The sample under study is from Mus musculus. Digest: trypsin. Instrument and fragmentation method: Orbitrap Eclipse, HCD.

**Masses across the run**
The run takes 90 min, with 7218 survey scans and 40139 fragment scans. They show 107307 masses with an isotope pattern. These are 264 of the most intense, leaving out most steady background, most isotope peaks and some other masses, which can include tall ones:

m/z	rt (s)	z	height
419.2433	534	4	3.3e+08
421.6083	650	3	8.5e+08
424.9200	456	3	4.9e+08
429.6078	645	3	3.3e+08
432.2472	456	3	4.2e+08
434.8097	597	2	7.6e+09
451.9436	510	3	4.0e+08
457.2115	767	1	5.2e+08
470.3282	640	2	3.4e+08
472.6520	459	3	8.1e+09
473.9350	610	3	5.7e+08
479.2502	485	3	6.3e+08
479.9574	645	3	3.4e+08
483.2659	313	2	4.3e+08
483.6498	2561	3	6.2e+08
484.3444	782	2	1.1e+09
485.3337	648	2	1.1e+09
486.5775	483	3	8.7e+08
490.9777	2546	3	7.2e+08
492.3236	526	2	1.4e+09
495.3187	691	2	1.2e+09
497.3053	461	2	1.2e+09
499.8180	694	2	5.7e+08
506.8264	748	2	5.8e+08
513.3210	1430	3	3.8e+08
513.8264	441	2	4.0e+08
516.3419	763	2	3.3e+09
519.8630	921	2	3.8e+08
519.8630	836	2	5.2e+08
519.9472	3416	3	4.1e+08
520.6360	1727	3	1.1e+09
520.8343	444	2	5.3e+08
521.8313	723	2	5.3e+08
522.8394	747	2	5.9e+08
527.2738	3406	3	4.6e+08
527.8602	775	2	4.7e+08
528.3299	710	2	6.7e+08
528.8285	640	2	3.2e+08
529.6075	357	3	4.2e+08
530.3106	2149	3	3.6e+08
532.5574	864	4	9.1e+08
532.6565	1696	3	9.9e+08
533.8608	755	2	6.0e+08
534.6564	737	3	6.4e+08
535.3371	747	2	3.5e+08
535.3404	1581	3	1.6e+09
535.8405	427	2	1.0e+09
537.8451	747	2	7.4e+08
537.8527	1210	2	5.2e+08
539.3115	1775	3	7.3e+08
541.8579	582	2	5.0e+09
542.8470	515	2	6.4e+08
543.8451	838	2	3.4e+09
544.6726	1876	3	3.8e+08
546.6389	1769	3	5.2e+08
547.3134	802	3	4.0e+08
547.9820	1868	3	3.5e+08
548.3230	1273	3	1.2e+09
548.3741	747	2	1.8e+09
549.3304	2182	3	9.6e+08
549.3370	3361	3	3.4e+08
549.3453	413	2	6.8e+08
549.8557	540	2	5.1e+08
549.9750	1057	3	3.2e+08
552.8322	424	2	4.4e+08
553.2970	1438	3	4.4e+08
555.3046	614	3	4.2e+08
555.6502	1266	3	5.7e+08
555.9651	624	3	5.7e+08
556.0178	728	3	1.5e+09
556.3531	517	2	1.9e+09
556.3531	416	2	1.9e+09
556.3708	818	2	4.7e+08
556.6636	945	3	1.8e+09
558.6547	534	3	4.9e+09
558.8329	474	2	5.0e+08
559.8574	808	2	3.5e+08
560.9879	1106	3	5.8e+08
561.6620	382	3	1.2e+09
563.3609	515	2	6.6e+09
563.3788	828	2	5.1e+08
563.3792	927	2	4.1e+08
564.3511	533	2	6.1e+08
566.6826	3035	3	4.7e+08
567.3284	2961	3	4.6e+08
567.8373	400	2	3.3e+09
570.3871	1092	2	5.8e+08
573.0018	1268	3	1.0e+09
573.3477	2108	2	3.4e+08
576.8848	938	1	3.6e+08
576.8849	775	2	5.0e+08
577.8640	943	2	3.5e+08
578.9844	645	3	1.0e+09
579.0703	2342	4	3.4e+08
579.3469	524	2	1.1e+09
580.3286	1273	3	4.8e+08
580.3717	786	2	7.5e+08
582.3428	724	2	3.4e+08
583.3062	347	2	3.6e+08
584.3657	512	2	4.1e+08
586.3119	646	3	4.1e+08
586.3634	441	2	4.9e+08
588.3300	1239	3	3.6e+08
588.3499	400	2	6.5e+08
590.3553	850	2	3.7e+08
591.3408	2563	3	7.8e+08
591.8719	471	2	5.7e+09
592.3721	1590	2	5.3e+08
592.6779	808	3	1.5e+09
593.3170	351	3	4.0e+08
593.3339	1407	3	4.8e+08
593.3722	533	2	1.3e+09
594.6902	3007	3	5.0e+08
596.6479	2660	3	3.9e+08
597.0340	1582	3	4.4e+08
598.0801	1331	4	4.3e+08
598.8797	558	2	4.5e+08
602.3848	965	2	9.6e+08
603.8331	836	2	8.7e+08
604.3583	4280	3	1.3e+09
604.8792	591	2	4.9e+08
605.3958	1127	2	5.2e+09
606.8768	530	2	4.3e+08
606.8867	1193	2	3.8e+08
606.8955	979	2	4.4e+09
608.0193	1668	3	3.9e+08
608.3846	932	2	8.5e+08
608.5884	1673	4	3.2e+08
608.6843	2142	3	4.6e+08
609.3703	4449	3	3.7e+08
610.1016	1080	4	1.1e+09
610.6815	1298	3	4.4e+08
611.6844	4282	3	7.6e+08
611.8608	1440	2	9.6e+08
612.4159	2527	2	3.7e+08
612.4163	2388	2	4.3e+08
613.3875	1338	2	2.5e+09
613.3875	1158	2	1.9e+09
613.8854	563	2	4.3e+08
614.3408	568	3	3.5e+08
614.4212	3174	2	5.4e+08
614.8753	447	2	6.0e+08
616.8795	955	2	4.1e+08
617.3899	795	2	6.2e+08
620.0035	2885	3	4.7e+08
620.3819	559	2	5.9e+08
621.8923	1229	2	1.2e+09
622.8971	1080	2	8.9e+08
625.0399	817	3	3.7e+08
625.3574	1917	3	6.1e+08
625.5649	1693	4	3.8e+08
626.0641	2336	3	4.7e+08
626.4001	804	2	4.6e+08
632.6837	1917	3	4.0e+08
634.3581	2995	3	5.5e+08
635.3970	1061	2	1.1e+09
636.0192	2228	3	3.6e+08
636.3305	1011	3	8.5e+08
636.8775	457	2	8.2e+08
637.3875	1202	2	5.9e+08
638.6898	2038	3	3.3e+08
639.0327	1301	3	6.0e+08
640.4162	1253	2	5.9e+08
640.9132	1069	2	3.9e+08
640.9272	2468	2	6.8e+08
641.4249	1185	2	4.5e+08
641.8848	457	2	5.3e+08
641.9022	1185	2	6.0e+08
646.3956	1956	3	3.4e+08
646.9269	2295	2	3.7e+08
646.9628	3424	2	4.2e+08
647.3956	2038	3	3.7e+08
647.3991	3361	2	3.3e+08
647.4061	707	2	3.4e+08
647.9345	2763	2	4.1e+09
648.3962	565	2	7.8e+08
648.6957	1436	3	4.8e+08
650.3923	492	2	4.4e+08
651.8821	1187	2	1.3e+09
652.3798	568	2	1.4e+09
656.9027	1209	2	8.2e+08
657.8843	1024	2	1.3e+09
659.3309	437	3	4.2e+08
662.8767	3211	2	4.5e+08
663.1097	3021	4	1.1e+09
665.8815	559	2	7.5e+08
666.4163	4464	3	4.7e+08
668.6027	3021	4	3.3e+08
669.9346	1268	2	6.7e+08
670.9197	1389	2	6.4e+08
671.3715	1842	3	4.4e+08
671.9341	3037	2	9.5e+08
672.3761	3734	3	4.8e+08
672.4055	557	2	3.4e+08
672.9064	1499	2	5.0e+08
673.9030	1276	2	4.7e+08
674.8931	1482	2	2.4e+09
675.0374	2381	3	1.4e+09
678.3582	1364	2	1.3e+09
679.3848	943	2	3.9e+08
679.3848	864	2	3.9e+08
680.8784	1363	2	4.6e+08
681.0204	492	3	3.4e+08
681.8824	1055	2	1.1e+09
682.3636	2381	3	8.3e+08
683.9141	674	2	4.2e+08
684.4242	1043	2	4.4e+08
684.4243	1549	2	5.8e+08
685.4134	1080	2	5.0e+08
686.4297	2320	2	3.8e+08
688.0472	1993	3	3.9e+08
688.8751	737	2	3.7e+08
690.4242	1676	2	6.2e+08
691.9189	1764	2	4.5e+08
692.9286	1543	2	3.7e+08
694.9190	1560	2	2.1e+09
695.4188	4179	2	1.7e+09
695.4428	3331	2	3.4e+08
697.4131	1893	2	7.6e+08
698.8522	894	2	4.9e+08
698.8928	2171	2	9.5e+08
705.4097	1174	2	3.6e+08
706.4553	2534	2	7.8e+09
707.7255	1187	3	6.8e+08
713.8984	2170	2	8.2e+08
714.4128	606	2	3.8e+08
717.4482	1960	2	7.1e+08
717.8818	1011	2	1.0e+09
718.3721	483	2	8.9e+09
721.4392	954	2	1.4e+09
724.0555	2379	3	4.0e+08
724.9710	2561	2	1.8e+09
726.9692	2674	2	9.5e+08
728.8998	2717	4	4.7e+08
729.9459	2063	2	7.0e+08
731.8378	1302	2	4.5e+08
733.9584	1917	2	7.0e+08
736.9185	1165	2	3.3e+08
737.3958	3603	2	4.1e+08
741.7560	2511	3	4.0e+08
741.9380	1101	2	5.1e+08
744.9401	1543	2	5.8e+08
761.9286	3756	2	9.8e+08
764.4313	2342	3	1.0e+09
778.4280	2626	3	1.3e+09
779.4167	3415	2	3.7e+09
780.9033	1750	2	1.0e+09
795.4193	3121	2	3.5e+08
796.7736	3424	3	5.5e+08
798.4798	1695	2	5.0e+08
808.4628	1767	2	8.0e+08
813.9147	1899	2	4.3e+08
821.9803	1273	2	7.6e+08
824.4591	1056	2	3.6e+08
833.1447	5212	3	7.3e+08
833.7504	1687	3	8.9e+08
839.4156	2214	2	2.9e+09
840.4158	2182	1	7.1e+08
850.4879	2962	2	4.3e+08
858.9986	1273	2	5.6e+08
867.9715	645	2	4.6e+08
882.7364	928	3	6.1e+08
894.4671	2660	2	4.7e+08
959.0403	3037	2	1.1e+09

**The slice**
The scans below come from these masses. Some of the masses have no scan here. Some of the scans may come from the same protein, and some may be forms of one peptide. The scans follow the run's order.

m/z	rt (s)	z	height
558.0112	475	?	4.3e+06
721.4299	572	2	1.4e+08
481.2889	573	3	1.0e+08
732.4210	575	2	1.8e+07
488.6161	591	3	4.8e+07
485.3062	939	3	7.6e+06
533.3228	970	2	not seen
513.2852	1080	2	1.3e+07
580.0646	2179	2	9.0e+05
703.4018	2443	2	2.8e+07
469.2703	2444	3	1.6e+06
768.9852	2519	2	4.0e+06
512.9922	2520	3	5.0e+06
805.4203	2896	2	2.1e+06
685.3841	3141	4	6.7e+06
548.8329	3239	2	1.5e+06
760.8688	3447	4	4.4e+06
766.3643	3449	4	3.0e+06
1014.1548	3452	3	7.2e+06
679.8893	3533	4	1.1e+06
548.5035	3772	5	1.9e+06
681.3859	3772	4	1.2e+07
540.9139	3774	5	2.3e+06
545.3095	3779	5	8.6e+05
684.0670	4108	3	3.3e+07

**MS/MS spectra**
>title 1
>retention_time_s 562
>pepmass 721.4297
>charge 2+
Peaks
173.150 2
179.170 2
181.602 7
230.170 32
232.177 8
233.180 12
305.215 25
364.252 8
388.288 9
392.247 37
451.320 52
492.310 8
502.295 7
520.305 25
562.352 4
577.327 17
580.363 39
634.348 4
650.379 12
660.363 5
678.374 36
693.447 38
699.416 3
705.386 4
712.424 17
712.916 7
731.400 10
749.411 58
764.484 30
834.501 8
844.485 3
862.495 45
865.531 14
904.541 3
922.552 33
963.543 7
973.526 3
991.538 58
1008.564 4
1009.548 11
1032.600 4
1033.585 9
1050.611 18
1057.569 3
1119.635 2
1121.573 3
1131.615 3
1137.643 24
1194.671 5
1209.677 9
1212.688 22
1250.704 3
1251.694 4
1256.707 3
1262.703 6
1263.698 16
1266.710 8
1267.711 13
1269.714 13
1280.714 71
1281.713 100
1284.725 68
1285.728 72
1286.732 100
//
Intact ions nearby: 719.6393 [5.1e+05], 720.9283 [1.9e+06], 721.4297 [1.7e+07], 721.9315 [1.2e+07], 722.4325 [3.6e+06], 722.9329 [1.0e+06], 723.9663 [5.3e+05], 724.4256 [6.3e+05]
Shortlist:
1. (+304.21)-SQGTALEK(+304.21) 99%
Peak assignments:
  451.320 y1 +K(+304.21)
  580.363 y2 +E
  693.447 y3 +L
  764.484 y4 +A
  865.531 y5 +T
  922.552 y6 +G
  1050.611 y7 +Q
  392.247 b1 +(+304.21)-S
  520.305 b2 +Q
  577.327 b3 +G
  678.374 b4 +T
  749.411 b5 +A
  862.495 b6 +L
  991.538 b7 +E
  562.352 y2-H2O
  904.541 y6-H2O
  1032.600 y7-H2O
  1033.585 y7-NH3
  502.295 b2-H2O
  660.363 b4-H2O
  731.400 b5-H2O
  844.485 b6-H2O
  973.526 b7-H2O
  364.252 a1
  492.310 a2
  650.379 a4
  834.501 a6
  963.543 a7
  712.424 precursor-H2O++
  712.916 precursor-NH3++
  305.215 whole tag

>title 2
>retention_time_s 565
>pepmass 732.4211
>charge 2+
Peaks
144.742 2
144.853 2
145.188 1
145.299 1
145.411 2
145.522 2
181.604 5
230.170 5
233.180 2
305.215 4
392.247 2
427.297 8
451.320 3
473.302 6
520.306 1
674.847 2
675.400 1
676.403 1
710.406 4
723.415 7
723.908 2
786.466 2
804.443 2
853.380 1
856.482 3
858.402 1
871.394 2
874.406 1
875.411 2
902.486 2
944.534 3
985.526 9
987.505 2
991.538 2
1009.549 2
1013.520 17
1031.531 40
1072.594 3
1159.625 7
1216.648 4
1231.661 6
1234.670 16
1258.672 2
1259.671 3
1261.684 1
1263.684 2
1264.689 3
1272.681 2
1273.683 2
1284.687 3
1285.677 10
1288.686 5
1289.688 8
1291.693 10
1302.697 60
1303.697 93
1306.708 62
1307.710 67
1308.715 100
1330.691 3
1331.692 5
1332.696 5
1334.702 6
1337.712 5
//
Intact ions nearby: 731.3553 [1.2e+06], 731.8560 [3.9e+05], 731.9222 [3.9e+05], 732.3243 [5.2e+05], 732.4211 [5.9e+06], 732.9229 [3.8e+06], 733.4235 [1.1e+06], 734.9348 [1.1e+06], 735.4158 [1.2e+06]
Shortlist:
1. (+304.21)-SQGTALEK(+304.21), carrying a sodium ion in place of a proton (+21.982 Da) at an undetermined site 30%
Peak assignments:
  451.320 y1 +K(+304.21)
  786.466 y4 +ALE(+21.98)
  944.534 y6 +GT
  1072.594 y7 +Q
  392.247 b1 +(+304.21)-S
  520.306 b2 +Q
  1013.520 b7
  985.526 a7
  723.415 precursor-H2O++
  723.908 precursor-NH3++
  305.215 whole tag

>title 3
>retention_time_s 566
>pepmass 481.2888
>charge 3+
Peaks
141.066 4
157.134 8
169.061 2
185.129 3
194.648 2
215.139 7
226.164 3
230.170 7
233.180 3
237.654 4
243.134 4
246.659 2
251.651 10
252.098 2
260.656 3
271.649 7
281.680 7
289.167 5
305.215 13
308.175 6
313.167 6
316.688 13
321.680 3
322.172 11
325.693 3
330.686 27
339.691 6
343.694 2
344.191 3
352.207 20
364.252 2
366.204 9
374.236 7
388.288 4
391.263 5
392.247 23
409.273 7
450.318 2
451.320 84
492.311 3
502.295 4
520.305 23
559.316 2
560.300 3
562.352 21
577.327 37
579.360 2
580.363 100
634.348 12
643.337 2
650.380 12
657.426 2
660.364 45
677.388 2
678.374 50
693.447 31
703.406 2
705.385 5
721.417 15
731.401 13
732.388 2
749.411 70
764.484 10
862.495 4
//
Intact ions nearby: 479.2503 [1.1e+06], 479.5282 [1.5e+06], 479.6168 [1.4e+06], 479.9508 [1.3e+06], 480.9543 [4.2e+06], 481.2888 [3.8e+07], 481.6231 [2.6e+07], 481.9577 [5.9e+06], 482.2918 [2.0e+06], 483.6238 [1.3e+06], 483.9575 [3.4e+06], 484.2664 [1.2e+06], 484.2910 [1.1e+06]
The same neutral mass as scan 1, at another charge and at about the same time. The peaks in common include scan 1's b3, b4, b5, b6, y1, y2, y3 and y4.
Shortlist:
1. (+304.21)-SQGTALEK(+304.21) 99%
Peak assignments:
  451.320 y1 +K(+304.21)
  226.164 y1++
  580.363 y2 +E
  693.447 y3 +L
  764.484 y4 +A
  392.247 b1 +(+304.21)-S
  520.305 b2 +Q
  577.327 b3 +G
  678.374 b4 +T
  749.411 b5 +A
  862.495 b6 +L
  562.352 y2-H2O
  281.680 y2-H2O++
  374.236 y4-NH3++
  502.295 b2-H2O
  559.316 b3-H2O
  560.300 b3-NH3
  660.364 b4-H2O
  731.401 b5-H2O
  732.388 b5-NH3
  364.252 a1
  492.311 a2
  650.380 a4
  721.417 a5
  157.134 internal AL-CO
  185.129 internal AL
  215.139 internal LE-CO
  243.134 internal LE
  305.215 whole tag

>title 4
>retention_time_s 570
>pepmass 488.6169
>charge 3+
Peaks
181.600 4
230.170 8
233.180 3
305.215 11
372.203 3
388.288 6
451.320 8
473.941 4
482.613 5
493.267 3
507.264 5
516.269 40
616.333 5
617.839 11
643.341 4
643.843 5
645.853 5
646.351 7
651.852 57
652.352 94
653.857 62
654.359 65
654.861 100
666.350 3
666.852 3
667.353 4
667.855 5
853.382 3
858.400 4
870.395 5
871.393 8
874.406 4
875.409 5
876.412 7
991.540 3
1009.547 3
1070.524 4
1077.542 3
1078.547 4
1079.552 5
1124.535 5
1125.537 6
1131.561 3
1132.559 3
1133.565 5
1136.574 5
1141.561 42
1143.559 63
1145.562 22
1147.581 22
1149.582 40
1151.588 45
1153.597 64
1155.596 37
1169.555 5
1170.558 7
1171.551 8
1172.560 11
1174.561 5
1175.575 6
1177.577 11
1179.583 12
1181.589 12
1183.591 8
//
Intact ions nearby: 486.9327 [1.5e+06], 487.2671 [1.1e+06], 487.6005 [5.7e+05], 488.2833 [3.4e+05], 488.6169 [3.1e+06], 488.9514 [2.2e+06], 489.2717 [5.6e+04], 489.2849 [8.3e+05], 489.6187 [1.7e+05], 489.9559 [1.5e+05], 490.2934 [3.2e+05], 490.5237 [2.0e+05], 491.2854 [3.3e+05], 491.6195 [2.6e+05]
Shortlist: unknown

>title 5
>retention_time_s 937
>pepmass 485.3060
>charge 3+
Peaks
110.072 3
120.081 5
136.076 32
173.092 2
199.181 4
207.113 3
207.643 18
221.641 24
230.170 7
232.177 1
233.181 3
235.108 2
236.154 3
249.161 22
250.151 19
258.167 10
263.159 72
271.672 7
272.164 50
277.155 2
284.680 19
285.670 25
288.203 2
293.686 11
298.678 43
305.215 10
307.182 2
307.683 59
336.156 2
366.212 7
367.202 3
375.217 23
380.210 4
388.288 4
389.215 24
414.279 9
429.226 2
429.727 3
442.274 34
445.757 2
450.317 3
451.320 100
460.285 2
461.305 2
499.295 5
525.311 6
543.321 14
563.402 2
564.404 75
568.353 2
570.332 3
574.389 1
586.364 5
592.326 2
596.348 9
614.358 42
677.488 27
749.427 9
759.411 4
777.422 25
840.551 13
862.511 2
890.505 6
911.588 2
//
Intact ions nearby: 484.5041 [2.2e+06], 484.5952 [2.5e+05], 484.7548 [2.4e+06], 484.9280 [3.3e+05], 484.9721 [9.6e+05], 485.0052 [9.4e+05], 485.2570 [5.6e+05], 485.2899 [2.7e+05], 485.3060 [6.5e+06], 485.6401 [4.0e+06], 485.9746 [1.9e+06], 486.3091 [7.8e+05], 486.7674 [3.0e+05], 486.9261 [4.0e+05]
Shortlist:
1. (+304.21)-HTAYLIK(+304.21) 99%
Peak assignments:
  451.320 y1 +K(+304.21)
  564.404 y2 +I
  677.488 y3 +L
  840.551 y4 +Y
  911.588 y5 +A
  442.274 b1 +(+304.21)-H
  221.641 b1++
  543.321 b2 +T
  272.164 b2++
  614.358 b3 +A
  307.683 b3++
  777.422 b4 +Y
  389.215 b4++
  890.505 b5 +L
  445.757 b5++
  525.311 b2-H2O
  263.159 b2-H2O++
  596.348 b3-H2O
  298.678 b3-H2O++
  759.411 b4-H2O
  380.210 b4-H2O++
  414.279 a1
  586.364 a3
  749.427 a4
  862.511 a5
  173.092 internal TA
  207.113 internal AY-CO
  235.108 internal AY
  249.161 internal YL-CO
  277.155 internal YL
  336.156 internal TAY
  110.072 imm H
  136.076 imm Y
  305.215 whole tag

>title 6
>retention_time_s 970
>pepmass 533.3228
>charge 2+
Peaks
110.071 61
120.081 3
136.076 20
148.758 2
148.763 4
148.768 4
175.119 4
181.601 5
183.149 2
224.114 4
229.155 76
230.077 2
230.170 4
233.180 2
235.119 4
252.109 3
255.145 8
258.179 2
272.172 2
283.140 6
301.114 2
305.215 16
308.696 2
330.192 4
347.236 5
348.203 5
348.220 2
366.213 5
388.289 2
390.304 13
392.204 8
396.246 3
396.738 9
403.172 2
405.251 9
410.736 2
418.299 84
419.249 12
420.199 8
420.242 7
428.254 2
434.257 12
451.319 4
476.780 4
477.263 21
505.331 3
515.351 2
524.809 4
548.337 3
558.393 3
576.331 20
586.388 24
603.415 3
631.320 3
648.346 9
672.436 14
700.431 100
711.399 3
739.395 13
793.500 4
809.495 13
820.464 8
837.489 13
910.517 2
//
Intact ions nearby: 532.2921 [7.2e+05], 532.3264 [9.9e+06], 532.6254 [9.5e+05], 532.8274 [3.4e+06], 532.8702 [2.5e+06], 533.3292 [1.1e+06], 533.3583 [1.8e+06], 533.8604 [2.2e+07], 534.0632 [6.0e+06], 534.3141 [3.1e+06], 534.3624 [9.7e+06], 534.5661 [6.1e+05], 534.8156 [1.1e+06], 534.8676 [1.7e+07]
Shortlist:
1. (+304.21)-LPANHPL 90%
Peak assignments:
  229.155 y2 +PL
  366.213 y3 +H
  648.346 y6 +PAN
  418.299 b1 +(+304.21)-L
  515.351 b2 +P
  586.388 b3 +A
  700.431 b4 +N
  837.489 b5 +H
  419.249 b5++
  348.203 y3-H2O
  631.320 y6-NH3
  820.464 b5-NH3
  410.736 b5-NH3++
  390.304 a1
  558.393 a3
  672.436 a4
  809.495 a5
  524.809 precursor-NH3++
  224.114 internal NH-CO
  235.119 internal HP
  252.109 internal NH
  283.140 internal PAN
  420.199 internal PANH
  110.071 imm H
  305.215 whole tag

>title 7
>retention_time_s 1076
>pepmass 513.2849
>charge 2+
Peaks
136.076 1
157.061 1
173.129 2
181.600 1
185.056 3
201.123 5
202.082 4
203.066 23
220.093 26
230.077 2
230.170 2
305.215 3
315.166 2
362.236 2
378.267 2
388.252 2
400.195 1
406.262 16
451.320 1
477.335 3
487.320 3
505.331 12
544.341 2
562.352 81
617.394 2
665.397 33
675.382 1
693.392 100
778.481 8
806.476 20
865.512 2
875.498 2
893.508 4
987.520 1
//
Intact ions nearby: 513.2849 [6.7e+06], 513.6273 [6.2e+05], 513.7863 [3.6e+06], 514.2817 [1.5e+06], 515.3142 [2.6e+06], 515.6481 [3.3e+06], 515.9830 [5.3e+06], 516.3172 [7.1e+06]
Shortlist:
1. (+304.21)-TVGMLSN 99%
Peak assignments:
  220.093 y2 +SN
  406.262 b1 +(+304.21)-T
  505.331 b2 +V
  562.352 b3 +G
  693.392 b4 +M
  806.476 b5 +L
  893.508 b6 +S
  202.082 y2-H2O
  203.066 y2-NH3
  315.166 y3-H2O
  487.320 b2-H2O
  544.341 b3-H2O
  675.382 b4-H2O
  875.498 b6-H2O
  378.267 a1
  477.335 a2
  665.397 a4
  778.481 a5
  865.512 a6
  173.129 internal LS-CO
  201.123 internal LS
  305.215 whole tag

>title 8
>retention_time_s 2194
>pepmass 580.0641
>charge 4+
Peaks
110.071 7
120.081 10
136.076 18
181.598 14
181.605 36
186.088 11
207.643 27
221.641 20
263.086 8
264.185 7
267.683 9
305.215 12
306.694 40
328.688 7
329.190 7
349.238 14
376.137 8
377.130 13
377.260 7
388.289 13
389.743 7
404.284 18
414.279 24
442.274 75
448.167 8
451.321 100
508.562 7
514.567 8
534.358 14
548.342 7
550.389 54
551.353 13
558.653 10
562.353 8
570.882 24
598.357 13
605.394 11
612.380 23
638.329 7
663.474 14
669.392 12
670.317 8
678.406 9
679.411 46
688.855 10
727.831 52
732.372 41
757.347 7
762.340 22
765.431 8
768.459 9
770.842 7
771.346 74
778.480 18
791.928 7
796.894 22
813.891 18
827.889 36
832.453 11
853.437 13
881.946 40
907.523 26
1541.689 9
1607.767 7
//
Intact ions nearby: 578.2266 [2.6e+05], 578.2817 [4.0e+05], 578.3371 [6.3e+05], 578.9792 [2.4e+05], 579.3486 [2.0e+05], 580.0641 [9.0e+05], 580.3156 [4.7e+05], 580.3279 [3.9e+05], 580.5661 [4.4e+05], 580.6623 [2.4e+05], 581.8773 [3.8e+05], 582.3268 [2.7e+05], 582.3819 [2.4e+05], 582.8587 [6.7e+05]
Shortlist:
1. (+304.21)-HLGLESTC(+57.02)DDSIIVK(+304.21) plus a sodium ion in place of a proton (+21.982 Da), site not determined 90%
Peak assignments:
  451.321 y1 +K(+304.21)
  550.389 y2 +V
  663.474 y3 +I
  638.329 y8++
  688.855 y9++ +T
  732.372 y10++ +S
  796.894 y11++ +E
  853.437 y12++ +L
  881.946 y13++ +G
  442.274 b1 +(+304.21)-H
  221.641 b1++
  612.380 b3 +LG
  306.694 b3++
  670.317 b9++
  727.831 b10++ +D
  1541.689 b11 +S
  771.346 b11++
  827.889 b12++ +I
  762.340 b11-H2O++
  414.279 a1
  110.071 imm H
  305.215 whole tag

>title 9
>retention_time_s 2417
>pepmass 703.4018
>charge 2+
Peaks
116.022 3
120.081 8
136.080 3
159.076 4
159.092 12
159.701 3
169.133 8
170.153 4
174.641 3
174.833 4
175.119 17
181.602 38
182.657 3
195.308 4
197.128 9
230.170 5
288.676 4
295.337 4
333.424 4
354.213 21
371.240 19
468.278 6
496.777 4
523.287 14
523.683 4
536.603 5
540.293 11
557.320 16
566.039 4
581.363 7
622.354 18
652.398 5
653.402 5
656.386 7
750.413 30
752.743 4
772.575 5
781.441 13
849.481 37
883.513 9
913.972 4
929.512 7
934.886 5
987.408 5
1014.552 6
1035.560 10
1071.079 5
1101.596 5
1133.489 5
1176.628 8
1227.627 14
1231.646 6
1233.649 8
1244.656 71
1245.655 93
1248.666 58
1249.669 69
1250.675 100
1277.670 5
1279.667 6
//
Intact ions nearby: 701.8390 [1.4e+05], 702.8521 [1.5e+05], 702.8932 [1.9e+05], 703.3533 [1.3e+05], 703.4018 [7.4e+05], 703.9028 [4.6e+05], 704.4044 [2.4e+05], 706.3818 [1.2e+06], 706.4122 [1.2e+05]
Shortlist:
1. (+304.21)-SMVQVWPVR 99%
Peak assignments:
  175.119 y1 +R
  371.240 y3 +PV
  557.320 y4 +W
  656.386 y5 +V
  883.513 y7 +VQ
  1014.552 y8 +M
  523.287 b2 +(+304.21)-SM
  622.354 b3 +V
  750.413 b4 +Q
  849.481 b5 +V
  1035.560 b6 +W
  354.213 y3-NH3
  540.293 y4-NH3
  159.092 imm W

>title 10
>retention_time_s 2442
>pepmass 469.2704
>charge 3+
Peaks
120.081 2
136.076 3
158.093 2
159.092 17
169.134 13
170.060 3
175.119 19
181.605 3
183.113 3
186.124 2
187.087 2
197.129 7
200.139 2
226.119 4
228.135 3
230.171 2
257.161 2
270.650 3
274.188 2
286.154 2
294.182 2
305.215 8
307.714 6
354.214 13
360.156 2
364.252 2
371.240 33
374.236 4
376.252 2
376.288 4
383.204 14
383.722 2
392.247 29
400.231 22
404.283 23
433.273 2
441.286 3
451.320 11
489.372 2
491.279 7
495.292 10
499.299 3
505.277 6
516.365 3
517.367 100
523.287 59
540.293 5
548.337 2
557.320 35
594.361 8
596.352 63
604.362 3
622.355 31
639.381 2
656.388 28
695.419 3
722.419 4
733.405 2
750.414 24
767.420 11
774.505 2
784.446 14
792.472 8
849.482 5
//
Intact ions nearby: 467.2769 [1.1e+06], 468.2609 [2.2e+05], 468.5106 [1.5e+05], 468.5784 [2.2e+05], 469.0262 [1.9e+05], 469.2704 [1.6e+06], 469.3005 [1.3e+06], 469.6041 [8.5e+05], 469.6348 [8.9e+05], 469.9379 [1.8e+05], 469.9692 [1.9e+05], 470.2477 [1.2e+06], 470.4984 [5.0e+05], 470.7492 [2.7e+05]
Same neutral mass as scan 9, in a different charge state and at about the same time. Recurring here: that scan's b2, b3, b4, b5, y1, y3, y4 and y5.
Shortlist:
1. (+304.21)-SMVQVWPVR 99%
Peak assignments:
  175.119 y1 +R
  274.188 y2 +V
  371.240 y3 +P
  186.124 y3++
  557.320 y4 +W
  656.388 y5 +V
  784.446 y6 +Q
  392.247 b1 +(+304.21)-S
  523.287 b2 +M
  622.355 b3 +V
  750.414 b4 +Q
  849.482 b5 +V
  158.093 y1-NH3
  257.161 y2-NH3
  354.214 y3-NH3
  540.293 y4-NH3
  270.650 y4-NH3++
  767.420 y6-NH3
  505.277 b2-H2O
  364.252 a1
  495.292 a2
  594.361 a3
  722.419 a4
  169.134 internal PV-CO
  197.129 internal PV
  200.139 internal VQ-CO
  228.135 internal VQ
  286.154 internal VW
  159.092 imm W
  305.215 whole tag

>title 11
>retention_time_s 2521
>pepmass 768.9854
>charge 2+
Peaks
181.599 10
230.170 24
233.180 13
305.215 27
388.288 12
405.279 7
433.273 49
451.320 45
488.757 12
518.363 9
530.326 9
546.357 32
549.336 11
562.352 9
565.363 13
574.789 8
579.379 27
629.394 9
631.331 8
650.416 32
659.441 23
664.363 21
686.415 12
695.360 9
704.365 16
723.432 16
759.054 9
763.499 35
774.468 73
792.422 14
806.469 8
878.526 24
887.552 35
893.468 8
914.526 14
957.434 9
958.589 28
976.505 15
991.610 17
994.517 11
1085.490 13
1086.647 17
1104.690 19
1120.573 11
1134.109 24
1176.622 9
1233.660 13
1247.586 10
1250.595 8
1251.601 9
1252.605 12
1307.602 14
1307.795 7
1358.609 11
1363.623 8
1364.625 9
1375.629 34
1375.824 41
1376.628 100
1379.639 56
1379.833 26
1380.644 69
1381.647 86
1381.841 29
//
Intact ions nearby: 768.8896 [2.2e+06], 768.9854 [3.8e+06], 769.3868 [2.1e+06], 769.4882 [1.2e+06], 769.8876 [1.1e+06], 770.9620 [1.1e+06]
Shortlist:
1. (+304.21)-QLLDLAQK(+304.21) 99%
Peak assignments:
  451.320 y1 +K(+304.21)
  579.379 y2 +Q
  650.416 y3 +A
  763.499 y4 +L
  878.526 y5 +D
  991.610 y6 +L
  1104.690 y7 +L
  433.273 b1 +(+304.21)-Q
  546.357 b2 +L
  659.441 b3 +L
  774.468 b4 +D
  887.552 b5 +L
  958.589 b6 +A
  1086.647 b7 +Q
  562.352 y2-NH3
  405.279 a1
  518.363 a2
  305.215 whole tag

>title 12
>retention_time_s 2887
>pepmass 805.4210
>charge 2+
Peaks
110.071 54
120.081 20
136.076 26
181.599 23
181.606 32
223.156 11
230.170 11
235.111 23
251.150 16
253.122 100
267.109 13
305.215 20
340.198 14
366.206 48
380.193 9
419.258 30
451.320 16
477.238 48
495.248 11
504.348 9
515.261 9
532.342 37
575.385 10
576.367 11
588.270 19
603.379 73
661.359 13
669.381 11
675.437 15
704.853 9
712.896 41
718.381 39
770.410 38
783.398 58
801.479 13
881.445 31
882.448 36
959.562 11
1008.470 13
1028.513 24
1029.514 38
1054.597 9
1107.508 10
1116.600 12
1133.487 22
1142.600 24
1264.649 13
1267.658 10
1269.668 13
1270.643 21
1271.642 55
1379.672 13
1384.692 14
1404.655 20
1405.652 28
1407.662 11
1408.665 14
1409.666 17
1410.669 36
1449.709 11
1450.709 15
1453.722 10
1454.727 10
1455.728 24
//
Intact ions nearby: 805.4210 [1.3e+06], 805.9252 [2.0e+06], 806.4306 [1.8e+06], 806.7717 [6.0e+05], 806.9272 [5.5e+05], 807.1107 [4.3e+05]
Shortlist:
1. (+304.21)-NNGAGYFLEHLA 70%
Peak assignments:
  340.198 y3 +HLA
  419.258 b1 +(+304.21)-N
  661.359 b4 +NGA
  718.381 b5 +G
  881.445 b6 +Y
  1028.513 b7 +F
  1270.643 b9 +LE
  110.071 imm H
  120.081 imm F
  136.076 imm Y
  305.215 whole tag

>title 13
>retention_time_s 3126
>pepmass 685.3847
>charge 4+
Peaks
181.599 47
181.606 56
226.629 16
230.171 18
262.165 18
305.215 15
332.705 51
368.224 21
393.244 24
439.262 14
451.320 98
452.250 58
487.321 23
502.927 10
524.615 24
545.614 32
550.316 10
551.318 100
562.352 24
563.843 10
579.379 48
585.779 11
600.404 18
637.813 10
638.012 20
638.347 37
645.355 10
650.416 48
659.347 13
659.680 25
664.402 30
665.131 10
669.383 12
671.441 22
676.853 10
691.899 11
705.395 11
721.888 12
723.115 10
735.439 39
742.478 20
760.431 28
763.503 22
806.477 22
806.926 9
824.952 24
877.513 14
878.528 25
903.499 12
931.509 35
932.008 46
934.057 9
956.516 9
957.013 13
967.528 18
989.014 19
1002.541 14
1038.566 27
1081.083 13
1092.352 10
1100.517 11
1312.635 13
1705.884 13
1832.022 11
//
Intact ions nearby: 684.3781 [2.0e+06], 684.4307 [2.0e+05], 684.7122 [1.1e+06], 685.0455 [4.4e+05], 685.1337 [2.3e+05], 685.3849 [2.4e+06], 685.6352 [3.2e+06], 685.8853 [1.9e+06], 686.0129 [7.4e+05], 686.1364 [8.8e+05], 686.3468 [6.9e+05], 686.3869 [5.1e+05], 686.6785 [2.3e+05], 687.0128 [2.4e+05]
Compared with scan 11, this peptide measures about 1201.55 Da heavier. Shared peaks include scan 11's y1, y2, y3 and y4.
Shortlist:
1. (+304.21)-M(+15.99)VLAAAGGVEHQQLLDLAQK(+304.21), carrying a sodium ion in place of a proton (+21.982 Da) at an undetermined site 90%
Peak assignments:
  451.320 y1 +K(+304.21)
  579.379 y2 +Q
  650.416 y3 +A
  763.503 y4 +L
  563.843 y7++ +LLD(+21.98)
  691.899 y9++ +QQ
  760.431 y10++ +H
  824.952 y11++ +E
  931.509 y14++ +GGV
  1002.541 y16++ +AA
  452.250 b1 +(+304.21)-M(+15.99)
  551.318 b2 +V
  664.402 b3 +L
  735.439 b4 +A
  806.477 b5 +A
  877.513 b6 +A
  806.926 b13++
  562.352 y2-NH3
  487.321 b2-CH4SO
  600.404 b3-CH4SO
  671.441 b4-CH4SO
  742.478 b5-CH4SO
  669.383 precursor-CH4SO++++
  305.215 whole tag
  932.008 y14++ isotope

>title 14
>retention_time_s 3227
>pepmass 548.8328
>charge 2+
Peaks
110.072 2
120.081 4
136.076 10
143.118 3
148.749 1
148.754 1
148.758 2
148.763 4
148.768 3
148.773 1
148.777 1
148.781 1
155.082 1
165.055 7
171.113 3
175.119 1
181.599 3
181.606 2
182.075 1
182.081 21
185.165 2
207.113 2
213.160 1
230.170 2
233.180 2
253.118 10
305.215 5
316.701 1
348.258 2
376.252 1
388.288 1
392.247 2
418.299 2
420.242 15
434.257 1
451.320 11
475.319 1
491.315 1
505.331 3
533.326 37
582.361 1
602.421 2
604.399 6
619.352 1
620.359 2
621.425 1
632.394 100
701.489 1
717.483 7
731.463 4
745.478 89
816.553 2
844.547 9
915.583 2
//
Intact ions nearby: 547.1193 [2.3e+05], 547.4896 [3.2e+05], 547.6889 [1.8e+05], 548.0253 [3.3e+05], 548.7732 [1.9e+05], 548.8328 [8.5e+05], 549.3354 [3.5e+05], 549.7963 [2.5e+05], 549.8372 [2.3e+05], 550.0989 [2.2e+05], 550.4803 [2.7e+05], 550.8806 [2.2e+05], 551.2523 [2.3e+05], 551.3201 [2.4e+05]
Shortlist:
1. (+304.21)-DIVLVAY 99%
Peak assignments:
  182.081 y1 +Y
  253.118 y2 +A
  420.242 b1 +(+304.21)-D
  533.326 b2 +I
  632.394 b3 +V
  745.478 b4 +L
  844.547 b5 +V
  915.583 b6 +A
  392.247 a1
  505.331 a2
  604.399 a3
  717.483 a4
  816.553 a5
  143.118 internal VA-CO
  171.113 internal VA
  185.165 internal IV-CO
  213.160 internal IV
  136.076 imm Y
  305.215 whole tag

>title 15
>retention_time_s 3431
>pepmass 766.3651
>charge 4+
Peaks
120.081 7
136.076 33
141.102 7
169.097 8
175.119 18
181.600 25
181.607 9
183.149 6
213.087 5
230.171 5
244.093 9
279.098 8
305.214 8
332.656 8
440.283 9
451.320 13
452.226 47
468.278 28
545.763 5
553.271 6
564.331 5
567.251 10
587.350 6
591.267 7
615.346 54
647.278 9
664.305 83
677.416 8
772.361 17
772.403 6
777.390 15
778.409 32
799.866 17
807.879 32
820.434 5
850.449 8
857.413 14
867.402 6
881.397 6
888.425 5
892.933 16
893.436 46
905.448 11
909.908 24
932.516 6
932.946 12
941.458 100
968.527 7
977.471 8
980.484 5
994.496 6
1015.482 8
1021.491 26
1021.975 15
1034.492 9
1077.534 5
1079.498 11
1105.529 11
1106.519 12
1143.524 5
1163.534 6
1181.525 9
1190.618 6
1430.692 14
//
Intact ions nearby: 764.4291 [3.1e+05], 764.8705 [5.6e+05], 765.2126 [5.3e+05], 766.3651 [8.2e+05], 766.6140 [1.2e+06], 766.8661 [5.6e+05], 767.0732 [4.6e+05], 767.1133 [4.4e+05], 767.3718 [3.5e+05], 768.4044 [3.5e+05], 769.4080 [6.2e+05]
Shortlist:
1. (+304.21)-YFYDQC(+57.02)PAVAGYGPIEQLPDYNR, carrying a sodium ion in place of a proton (+21.982 Da) at an undetermined site 90%
Peak assignments:
  175.119 y1 +R
  452.226 y3 +YN
  567.251 y4 +D
  664.305 y5 +P
  332.656 y5++
  777.390 y6 +L
  905.448 y7 +Q
  772.361 y13++
  807.879 y14++ +A
  857.413 y15++ +V
  892.933 y16++ +A
  941.458 y17++ +P
  468.278 b1 +(+304.21)-Y
  615.346 b2 +F
  778.409 b3 +Y
  893.436 b4 +D
  1021.491 b5 +Q
  1181.525 b6 +C(+57.02)
  647.278 y5-NH3
  888.425 y7-NH3
  932.946 y17-NH3++
  440.283 a1
  587.350 a2
  141.102 internal PA-CO
  169.097 internal PA
  213.087 internal PD
  244.093 internal DQ
  279.098 internal YD
  120.081 imm F
  136.076 imm Y
  305.214 whole tag

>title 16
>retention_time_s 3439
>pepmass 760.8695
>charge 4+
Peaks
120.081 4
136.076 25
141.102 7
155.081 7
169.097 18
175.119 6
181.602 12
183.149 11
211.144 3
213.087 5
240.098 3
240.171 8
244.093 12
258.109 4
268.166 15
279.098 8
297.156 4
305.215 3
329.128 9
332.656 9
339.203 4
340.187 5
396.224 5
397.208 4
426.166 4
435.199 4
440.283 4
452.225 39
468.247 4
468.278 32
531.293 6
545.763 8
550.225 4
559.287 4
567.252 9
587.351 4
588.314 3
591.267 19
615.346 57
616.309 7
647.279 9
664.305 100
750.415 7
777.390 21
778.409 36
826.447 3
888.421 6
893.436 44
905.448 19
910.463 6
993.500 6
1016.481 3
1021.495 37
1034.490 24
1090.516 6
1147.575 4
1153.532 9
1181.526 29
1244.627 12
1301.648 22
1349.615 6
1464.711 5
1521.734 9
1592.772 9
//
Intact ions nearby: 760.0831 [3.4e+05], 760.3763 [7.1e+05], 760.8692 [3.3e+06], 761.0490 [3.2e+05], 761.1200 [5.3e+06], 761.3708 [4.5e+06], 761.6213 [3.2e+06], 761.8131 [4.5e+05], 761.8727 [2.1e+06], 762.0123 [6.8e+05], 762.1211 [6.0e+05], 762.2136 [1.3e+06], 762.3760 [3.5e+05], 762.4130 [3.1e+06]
Compared with scan 15, the neutral mass is about 21.98 Da lighter. The peaks in common include that scan's b6, y1, y3, y4, y5, y5++, y6 and y7.
Shortlist:
1. (+304.21)-YFYDQC(+57.02)PAVAGYGPIEQLPDYNR 99%
Peak assignments:
  175.119 y1 +R
  452.225 y3 +YN
  567.252 y4 +D
  664.305 y5 +P
  332.656 y5++
  777.390 y6 +L
  905.448 y7 +Q
  1034.490 y8 +E
  1147.575 y9 +I
  1244.627 y10 +P
  1301.648 y11 +G
  1464.711 y12 +Y
  1521.734 y13 +G
  1592.772 y14 +A
  468.278 b1 +(+304.21)-Y
  615.346 b2 +F
  778.409 b3 +Y
  893.436 b4 +D
  1021.495 b5 +Q
  1181.526 b6 +C(+57.02)
  1349.615 b8 +PA
  435.199 y3-NH3
  550.225 y4-NH3
  647.279 y5-NH3
  888.421 y7-NH3
  1016.481 y8-H2O
  440.283 a1
  587.351 a2
  750.415 a3
  993.500 a5
  1153.532 a6
  141.102 internal PA-CO
  155.081 internal GP
  169.097 internal PA
  183.149 internal PI-CO
  211.144 internal PI
  213.087 internal PD
  240.098 internal EQ-H2O
  244.093 internal DQ
  258.109 internal EQ
  268.166 internal PAV
  279.098 internal YD
  329.128 internal C(+57.02)PA
  339.203 internal QLP
  340.187 internal PIE
  396.224 internal PAVAG
  397.208 internal GPIE
  426.166 internal FYD
  468.247 internal PIEQ
  559.287 internal PAVAGY
  120.081 imm F
  136.076 imm Y
  305.215 whole tag

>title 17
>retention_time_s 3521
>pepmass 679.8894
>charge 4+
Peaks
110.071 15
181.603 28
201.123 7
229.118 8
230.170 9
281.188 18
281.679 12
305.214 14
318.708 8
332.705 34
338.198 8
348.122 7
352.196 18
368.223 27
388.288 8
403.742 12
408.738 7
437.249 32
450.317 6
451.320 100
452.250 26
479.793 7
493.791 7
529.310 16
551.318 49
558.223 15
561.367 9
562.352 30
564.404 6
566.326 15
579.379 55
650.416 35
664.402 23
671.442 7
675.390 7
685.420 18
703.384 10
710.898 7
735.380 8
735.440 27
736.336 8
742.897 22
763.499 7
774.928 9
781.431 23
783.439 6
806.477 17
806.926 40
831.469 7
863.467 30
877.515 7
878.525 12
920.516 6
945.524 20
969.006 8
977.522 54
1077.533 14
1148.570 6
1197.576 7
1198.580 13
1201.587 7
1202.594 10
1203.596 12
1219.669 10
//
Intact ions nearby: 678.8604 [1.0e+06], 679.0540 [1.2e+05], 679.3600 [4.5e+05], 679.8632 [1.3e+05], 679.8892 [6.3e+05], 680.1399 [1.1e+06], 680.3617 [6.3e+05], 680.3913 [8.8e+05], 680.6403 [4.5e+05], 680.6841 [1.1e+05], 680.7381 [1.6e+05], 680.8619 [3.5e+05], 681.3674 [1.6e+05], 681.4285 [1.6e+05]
Against scan 13, the neutral mass is about 21.98 Da lighter. Shared peaks include that scan's b4, b5, b6, b13++, y1, y2, y3 and y4. Shifted by that mass, divided by the ion's charge: that scan's y14++ to 920.516.
Shortlist:
1. (+304.21)-M(+15.99)VLAAAGGVEHQQLLDLAQK(+304.21) 99%
Peak assignments:
  451.320 y1 +K(+304.21)
  579.379 y2 +Q
  650.416 y3 +A
  763.499 y4 +L
  878.525 y5 +D
  920.516 y14++
  452.250 b1 +(+304.21)-M(+15.99)
  551.318 b2 +V
  664.402 b3 +L
  735.440 b4 +A
  806.477 b5 +A
  877.515 b6 +A
  1219.669 b10
  742.897 b12++ +HQ
  806.926 b13++ +Q
  863.467 b14++ +L
  977.522 b16++ +LD
  561.367 y2-H2O
  562.352 y2-NH3
  281.679 y2-NH3++
  671.442 b4-CH4SO
  969.006 b16-NH3++
  675.390 precursor-H2O++++
  201.123 internal VE-CO
  229.118 internal VE
  110.071 imm H
  305.214 whole tag

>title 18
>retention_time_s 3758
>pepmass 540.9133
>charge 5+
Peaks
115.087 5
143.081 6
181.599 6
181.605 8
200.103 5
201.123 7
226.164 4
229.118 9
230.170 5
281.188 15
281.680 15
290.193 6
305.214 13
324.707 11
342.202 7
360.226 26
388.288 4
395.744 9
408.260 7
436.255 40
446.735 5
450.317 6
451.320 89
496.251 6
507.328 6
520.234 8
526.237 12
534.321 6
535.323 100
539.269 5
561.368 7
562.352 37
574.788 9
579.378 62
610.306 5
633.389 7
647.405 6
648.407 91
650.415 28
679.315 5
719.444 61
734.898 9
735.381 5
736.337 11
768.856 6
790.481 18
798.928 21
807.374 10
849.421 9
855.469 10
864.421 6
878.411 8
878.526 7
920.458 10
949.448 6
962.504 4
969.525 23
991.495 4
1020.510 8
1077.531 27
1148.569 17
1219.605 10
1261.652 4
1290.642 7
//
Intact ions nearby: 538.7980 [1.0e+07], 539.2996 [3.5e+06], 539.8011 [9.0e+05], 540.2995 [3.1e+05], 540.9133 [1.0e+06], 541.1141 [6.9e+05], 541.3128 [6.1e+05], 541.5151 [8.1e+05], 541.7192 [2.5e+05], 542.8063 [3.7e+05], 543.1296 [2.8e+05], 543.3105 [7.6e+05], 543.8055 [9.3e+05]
Against scan 17, the neutral mass is about 16.00 Da lighter. The peaks in common include scan 17's y1, y2, y3 and y5. Moved by the same mass: scan 17's b1 to 436.255, b2 to 535.323, b3 to 648.407, b4 to 719.444, b5 to 790.481.
Shortlist:
1. (+304.21)-MVLAAAGGVEHQQLLDLAQK(+304.21) 99%
Peak assignments:
  451.320 y1 +K(+304.21)
  226.164 y1++
  579.378 y2 +Q
  290.193 y2++
  650.415 y3 +A
  878.526 y5 +DL
  436.255 b1 +(+304.21)-M
  535.323 b2 +V
  648.407 b3 +L
  719.444 b4 +A
  790.481 b5 +A
  734.898 b12++
  798.928 b13++ +Q
  855.469 b14++ +L
  969.525 b16++ +LD
  561.368 y2-H2O
  562.352 y2-NH3
  281.680 y2-NH3++
  633.389 y3-NH3
  408.260 a1
  507.328 a2
  115.087 internal AA-CO
  143.081 internal AA
  200.103 internal AQ
  201.123 internal VE-CO
  229.118 internal VE
  342.202 internal LLD
  305.214 whole tag

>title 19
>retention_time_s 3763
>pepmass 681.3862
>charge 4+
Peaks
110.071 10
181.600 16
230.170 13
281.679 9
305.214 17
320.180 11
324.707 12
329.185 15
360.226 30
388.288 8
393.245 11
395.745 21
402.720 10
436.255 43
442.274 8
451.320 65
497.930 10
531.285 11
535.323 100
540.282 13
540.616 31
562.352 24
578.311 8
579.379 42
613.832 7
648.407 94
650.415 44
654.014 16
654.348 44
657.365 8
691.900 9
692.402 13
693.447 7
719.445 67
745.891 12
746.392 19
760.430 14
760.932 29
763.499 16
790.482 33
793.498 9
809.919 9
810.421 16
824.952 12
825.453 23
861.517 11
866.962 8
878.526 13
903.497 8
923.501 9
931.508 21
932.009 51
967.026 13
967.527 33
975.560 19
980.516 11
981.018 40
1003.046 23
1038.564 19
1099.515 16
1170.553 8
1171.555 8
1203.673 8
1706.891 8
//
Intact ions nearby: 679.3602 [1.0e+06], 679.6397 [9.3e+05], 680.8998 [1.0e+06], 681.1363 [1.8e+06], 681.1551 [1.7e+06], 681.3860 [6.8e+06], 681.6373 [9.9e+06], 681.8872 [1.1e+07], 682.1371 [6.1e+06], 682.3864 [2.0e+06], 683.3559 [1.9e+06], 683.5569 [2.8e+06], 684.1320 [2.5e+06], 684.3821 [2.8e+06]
Shortlist: no reliable match

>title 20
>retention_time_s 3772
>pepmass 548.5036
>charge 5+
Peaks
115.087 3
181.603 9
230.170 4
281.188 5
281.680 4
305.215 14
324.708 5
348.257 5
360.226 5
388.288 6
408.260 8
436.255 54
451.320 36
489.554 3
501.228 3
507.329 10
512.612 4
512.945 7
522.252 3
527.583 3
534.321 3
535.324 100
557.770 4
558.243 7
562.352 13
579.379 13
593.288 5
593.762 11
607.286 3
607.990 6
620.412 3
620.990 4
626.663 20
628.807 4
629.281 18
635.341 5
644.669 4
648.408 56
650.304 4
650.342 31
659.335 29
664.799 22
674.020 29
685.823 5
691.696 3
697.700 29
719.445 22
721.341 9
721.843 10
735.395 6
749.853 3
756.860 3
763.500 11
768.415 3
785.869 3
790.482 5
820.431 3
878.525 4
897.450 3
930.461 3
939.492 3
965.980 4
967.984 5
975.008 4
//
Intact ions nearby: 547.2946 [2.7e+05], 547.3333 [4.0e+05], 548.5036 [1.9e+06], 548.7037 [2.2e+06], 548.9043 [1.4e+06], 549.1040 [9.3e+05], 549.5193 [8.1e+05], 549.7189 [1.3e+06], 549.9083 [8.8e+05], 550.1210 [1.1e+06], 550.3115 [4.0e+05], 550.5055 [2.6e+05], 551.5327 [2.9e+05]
Relative to scan 18, the neutral mass is about 37.95 Da heavier. The peaks in common include scan 18's b1, b2, b3, b4, b5, y1 and y2.
Shortlist:
1. (+304.21)-MVLAAAGGVEHQQLLDLAQK(+304.21) and a calcium ion in place of two protons (+37.947 Da), position not fixed by the fragments 90%
Peak assignments:
  451.320 y1 +K(+304.21)
  579.379 y2 +Q
  763.500 y4 +LA
  768.415 y10++
  512.612 y10+++
  939.492 y14++
  626.663 y14+++
  975.008 y15++ +A
  650.342 y15+++
  674.020 y16+++ +A
  697.700 y17+++ +A
  735.395 y18+++ +L
  436.255 b1 +(+304.21)-M
  535.324 b2 +V
  648.408 b3 +L
  719.445 b4 +A
  790.482 b5 +A
  562.352 y2-NH3
  281.680 y2-NH3++
  408.260 a1
  507.329 a2
  620.412 a3
  305.215 whole tag
  512.945 y10+++ isotope

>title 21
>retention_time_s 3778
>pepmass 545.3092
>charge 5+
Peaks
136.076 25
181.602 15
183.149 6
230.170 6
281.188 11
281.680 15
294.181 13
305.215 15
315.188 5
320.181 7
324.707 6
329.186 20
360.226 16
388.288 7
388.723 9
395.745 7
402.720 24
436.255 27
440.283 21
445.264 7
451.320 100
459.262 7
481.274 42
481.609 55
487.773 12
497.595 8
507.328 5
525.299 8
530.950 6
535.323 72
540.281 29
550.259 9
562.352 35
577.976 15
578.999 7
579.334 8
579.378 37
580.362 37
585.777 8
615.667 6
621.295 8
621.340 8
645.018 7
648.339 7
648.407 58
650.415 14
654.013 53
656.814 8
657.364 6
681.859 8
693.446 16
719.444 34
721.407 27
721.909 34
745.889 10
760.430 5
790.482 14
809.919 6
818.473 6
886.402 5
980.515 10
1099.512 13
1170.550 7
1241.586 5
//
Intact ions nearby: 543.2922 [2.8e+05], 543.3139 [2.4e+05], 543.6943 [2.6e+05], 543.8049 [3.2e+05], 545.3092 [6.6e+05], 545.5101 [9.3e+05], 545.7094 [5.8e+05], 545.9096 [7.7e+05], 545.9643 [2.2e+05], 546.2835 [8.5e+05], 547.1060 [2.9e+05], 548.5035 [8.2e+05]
Shortlist: no reliable match

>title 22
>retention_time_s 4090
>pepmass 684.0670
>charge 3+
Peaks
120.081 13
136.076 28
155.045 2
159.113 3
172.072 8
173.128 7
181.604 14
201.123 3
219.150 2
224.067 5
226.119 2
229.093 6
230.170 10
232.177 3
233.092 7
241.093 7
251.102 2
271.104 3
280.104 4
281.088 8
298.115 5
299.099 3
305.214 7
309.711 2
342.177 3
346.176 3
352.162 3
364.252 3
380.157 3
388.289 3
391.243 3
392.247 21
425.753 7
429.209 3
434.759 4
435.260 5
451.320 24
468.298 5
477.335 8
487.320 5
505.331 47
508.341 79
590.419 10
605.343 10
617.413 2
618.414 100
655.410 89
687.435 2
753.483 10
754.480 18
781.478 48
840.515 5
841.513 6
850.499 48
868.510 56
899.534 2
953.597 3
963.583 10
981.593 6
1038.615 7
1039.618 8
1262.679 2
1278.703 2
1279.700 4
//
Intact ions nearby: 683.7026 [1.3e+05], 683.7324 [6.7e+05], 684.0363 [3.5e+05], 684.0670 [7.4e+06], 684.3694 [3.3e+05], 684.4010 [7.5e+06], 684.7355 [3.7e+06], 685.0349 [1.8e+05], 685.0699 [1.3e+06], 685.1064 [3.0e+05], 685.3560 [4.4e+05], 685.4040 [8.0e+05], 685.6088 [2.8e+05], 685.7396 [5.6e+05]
Shortlist:
1. (+304.21)-SLLYSIGNGSVFGK(+304.21) 99%
Peak assignments:
  451.320 y1 +K(+304.21)
  508.341 y2 +G
  655.410 y3 +F
  754.480 y4 +V
  841.513 y5 +S
  392.247 b1 +(+304.21)-S
  505.331 b2 +L
  618.414 b3 +L
  781.478 b4 +Y
  868.510 b5 +S
  981.593 b6 +I
  1038.615 b7 +G
  487.320 b2-H2O
  850.499 b5-H2O
  963.583 b6-H2O
  1278.703 b10-H2O
  364.252 a1
  477.335 a2
  590.419 a3
  753.483 a4
  840.515 a5
  953.597 a6
  172.072 internal GN
  173.128 internal SI-CO
  201.123 internal SI
  229.093 internal GNG
  233.092 internal YS-H2O
  251.102 internal YS
  342.177 internal IGNG
  120.081 imm F
  136.076 imm Y
  305.214 whole tag
  1039.618 b7 isotope

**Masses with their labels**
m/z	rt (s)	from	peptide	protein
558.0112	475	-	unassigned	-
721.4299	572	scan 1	(+304.21)-SQGTALEK(+304.21)	Mdh1
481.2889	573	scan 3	(+304.21)-SQGTALEK(+304.21)	Mdh1
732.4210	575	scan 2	(+304.21)-SQGTALEK(+304.21) + a sodium ion in place of a proton (+21.982 Da) (site open) (only a guess)	Mdh1, if the peptide is right
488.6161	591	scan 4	unassigned	-
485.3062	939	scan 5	(+304.21)-HTAYLIK(+304.21)	Uqcrc1
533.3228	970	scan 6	(+304.21)-LPANHPL	Atp6v1a
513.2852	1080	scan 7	(+304.21)-TVGMLSN	Atp6v1a
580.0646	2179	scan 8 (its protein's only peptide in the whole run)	(+304.21)-HLGLESTC(+57.02)DDSIIVK(+304.21) with a sodium ion in place of a proton (+21.982 Da) (unlocalised)	Hk2 (rests on one peptide)
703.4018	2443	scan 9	(+304.21)-SMVQVWPVR	Atp6v1a
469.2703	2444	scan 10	(+304.21)-SMVQVWPVR	Atp6v1a
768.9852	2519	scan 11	(+304.21)-QLLDLAQK(+304.21)	Uqcrc1
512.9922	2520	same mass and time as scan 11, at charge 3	(+304.21)-QLLDLAQK(+304.21)	Uqcrc1
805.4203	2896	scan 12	(+304.21)-NNGAGYFLEHLA (uncertain)	Uqcrc1, if the peptide is right
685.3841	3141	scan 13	(+304.21)-M(+15.99)VLAAAGGVEHQQLLDLAQK(+304.21) + a sodium ion in place of a proton (+21.982 Da) (site open)	Uqcrc1
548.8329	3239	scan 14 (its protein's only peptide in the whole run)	(+304.21)-DIVLVAY	Akr1c13 (or a close relative) (rests on one peptide)
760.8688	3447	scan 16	(+304.21)-YFYDQC(+57.02)PAVAGYGPIEQLPDYNR	Uqcrc1
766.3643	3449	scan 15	(+304.21)-YFYDQC(+57.02)PAVAGYGPIEQLPDYNR and a sodium ion in place of a proton (+21.982 Da), position not fixed by the fragments	Uqcrc1
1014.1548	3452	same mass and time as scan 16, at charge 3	(+304.21)-YFYDQC(+57.02)PAVAGYGPIEQLPDYNR	Uqcrc1
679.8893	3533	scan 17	(+304.21)-M(+15.99)VLAAAGGVEHQQLLDLAQK(+304.21)	Uqcrc1
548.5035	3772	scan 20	(+304.21)-MVLAAAGGVEHQQLLDLAQK(+304.21), carrying a calcium ion in place of two protons (+37.947 Da) at an undetermined site	Uqcrc1
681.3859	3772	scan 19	unassigned	-
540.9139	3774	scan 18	(+304.21)-MVLAAAGGVEHQQLLDLAQK(+304.21)	Uqcrc1
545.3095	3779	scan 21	unassigned	-
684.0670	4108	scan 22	(+304.21)-SLLYSIGNGSVFGK(+304.21)	Mdh1

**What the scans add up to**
- Scans 1, 3 and 22: 2 peptides of Malate dehydrogenase, cytoplasmic (Mdh1, P14152). These scans cover residues 19-32 and 111-118 of its 334 residues. Scan 2 may belong here too.
- Scans 5, 11, 13, 15, 16, 17, 18 and 20: 4 peptides of Cytochrome b-c1 complex subunit 1, mitochondrial (Uqcrc1, Q9CZ13). These scans cover residues 128-134, 229-248 and 448-470 of its 480 residues. Scan 12 may belong here too.
- Scans 6, 7, 9 and 10: 3 peptides of V-type proton ATPase catalytic subunit A (Atp6v1a, P50516). These scans cover residues 204-212, 221-227 and 537-543 of its 617 residues.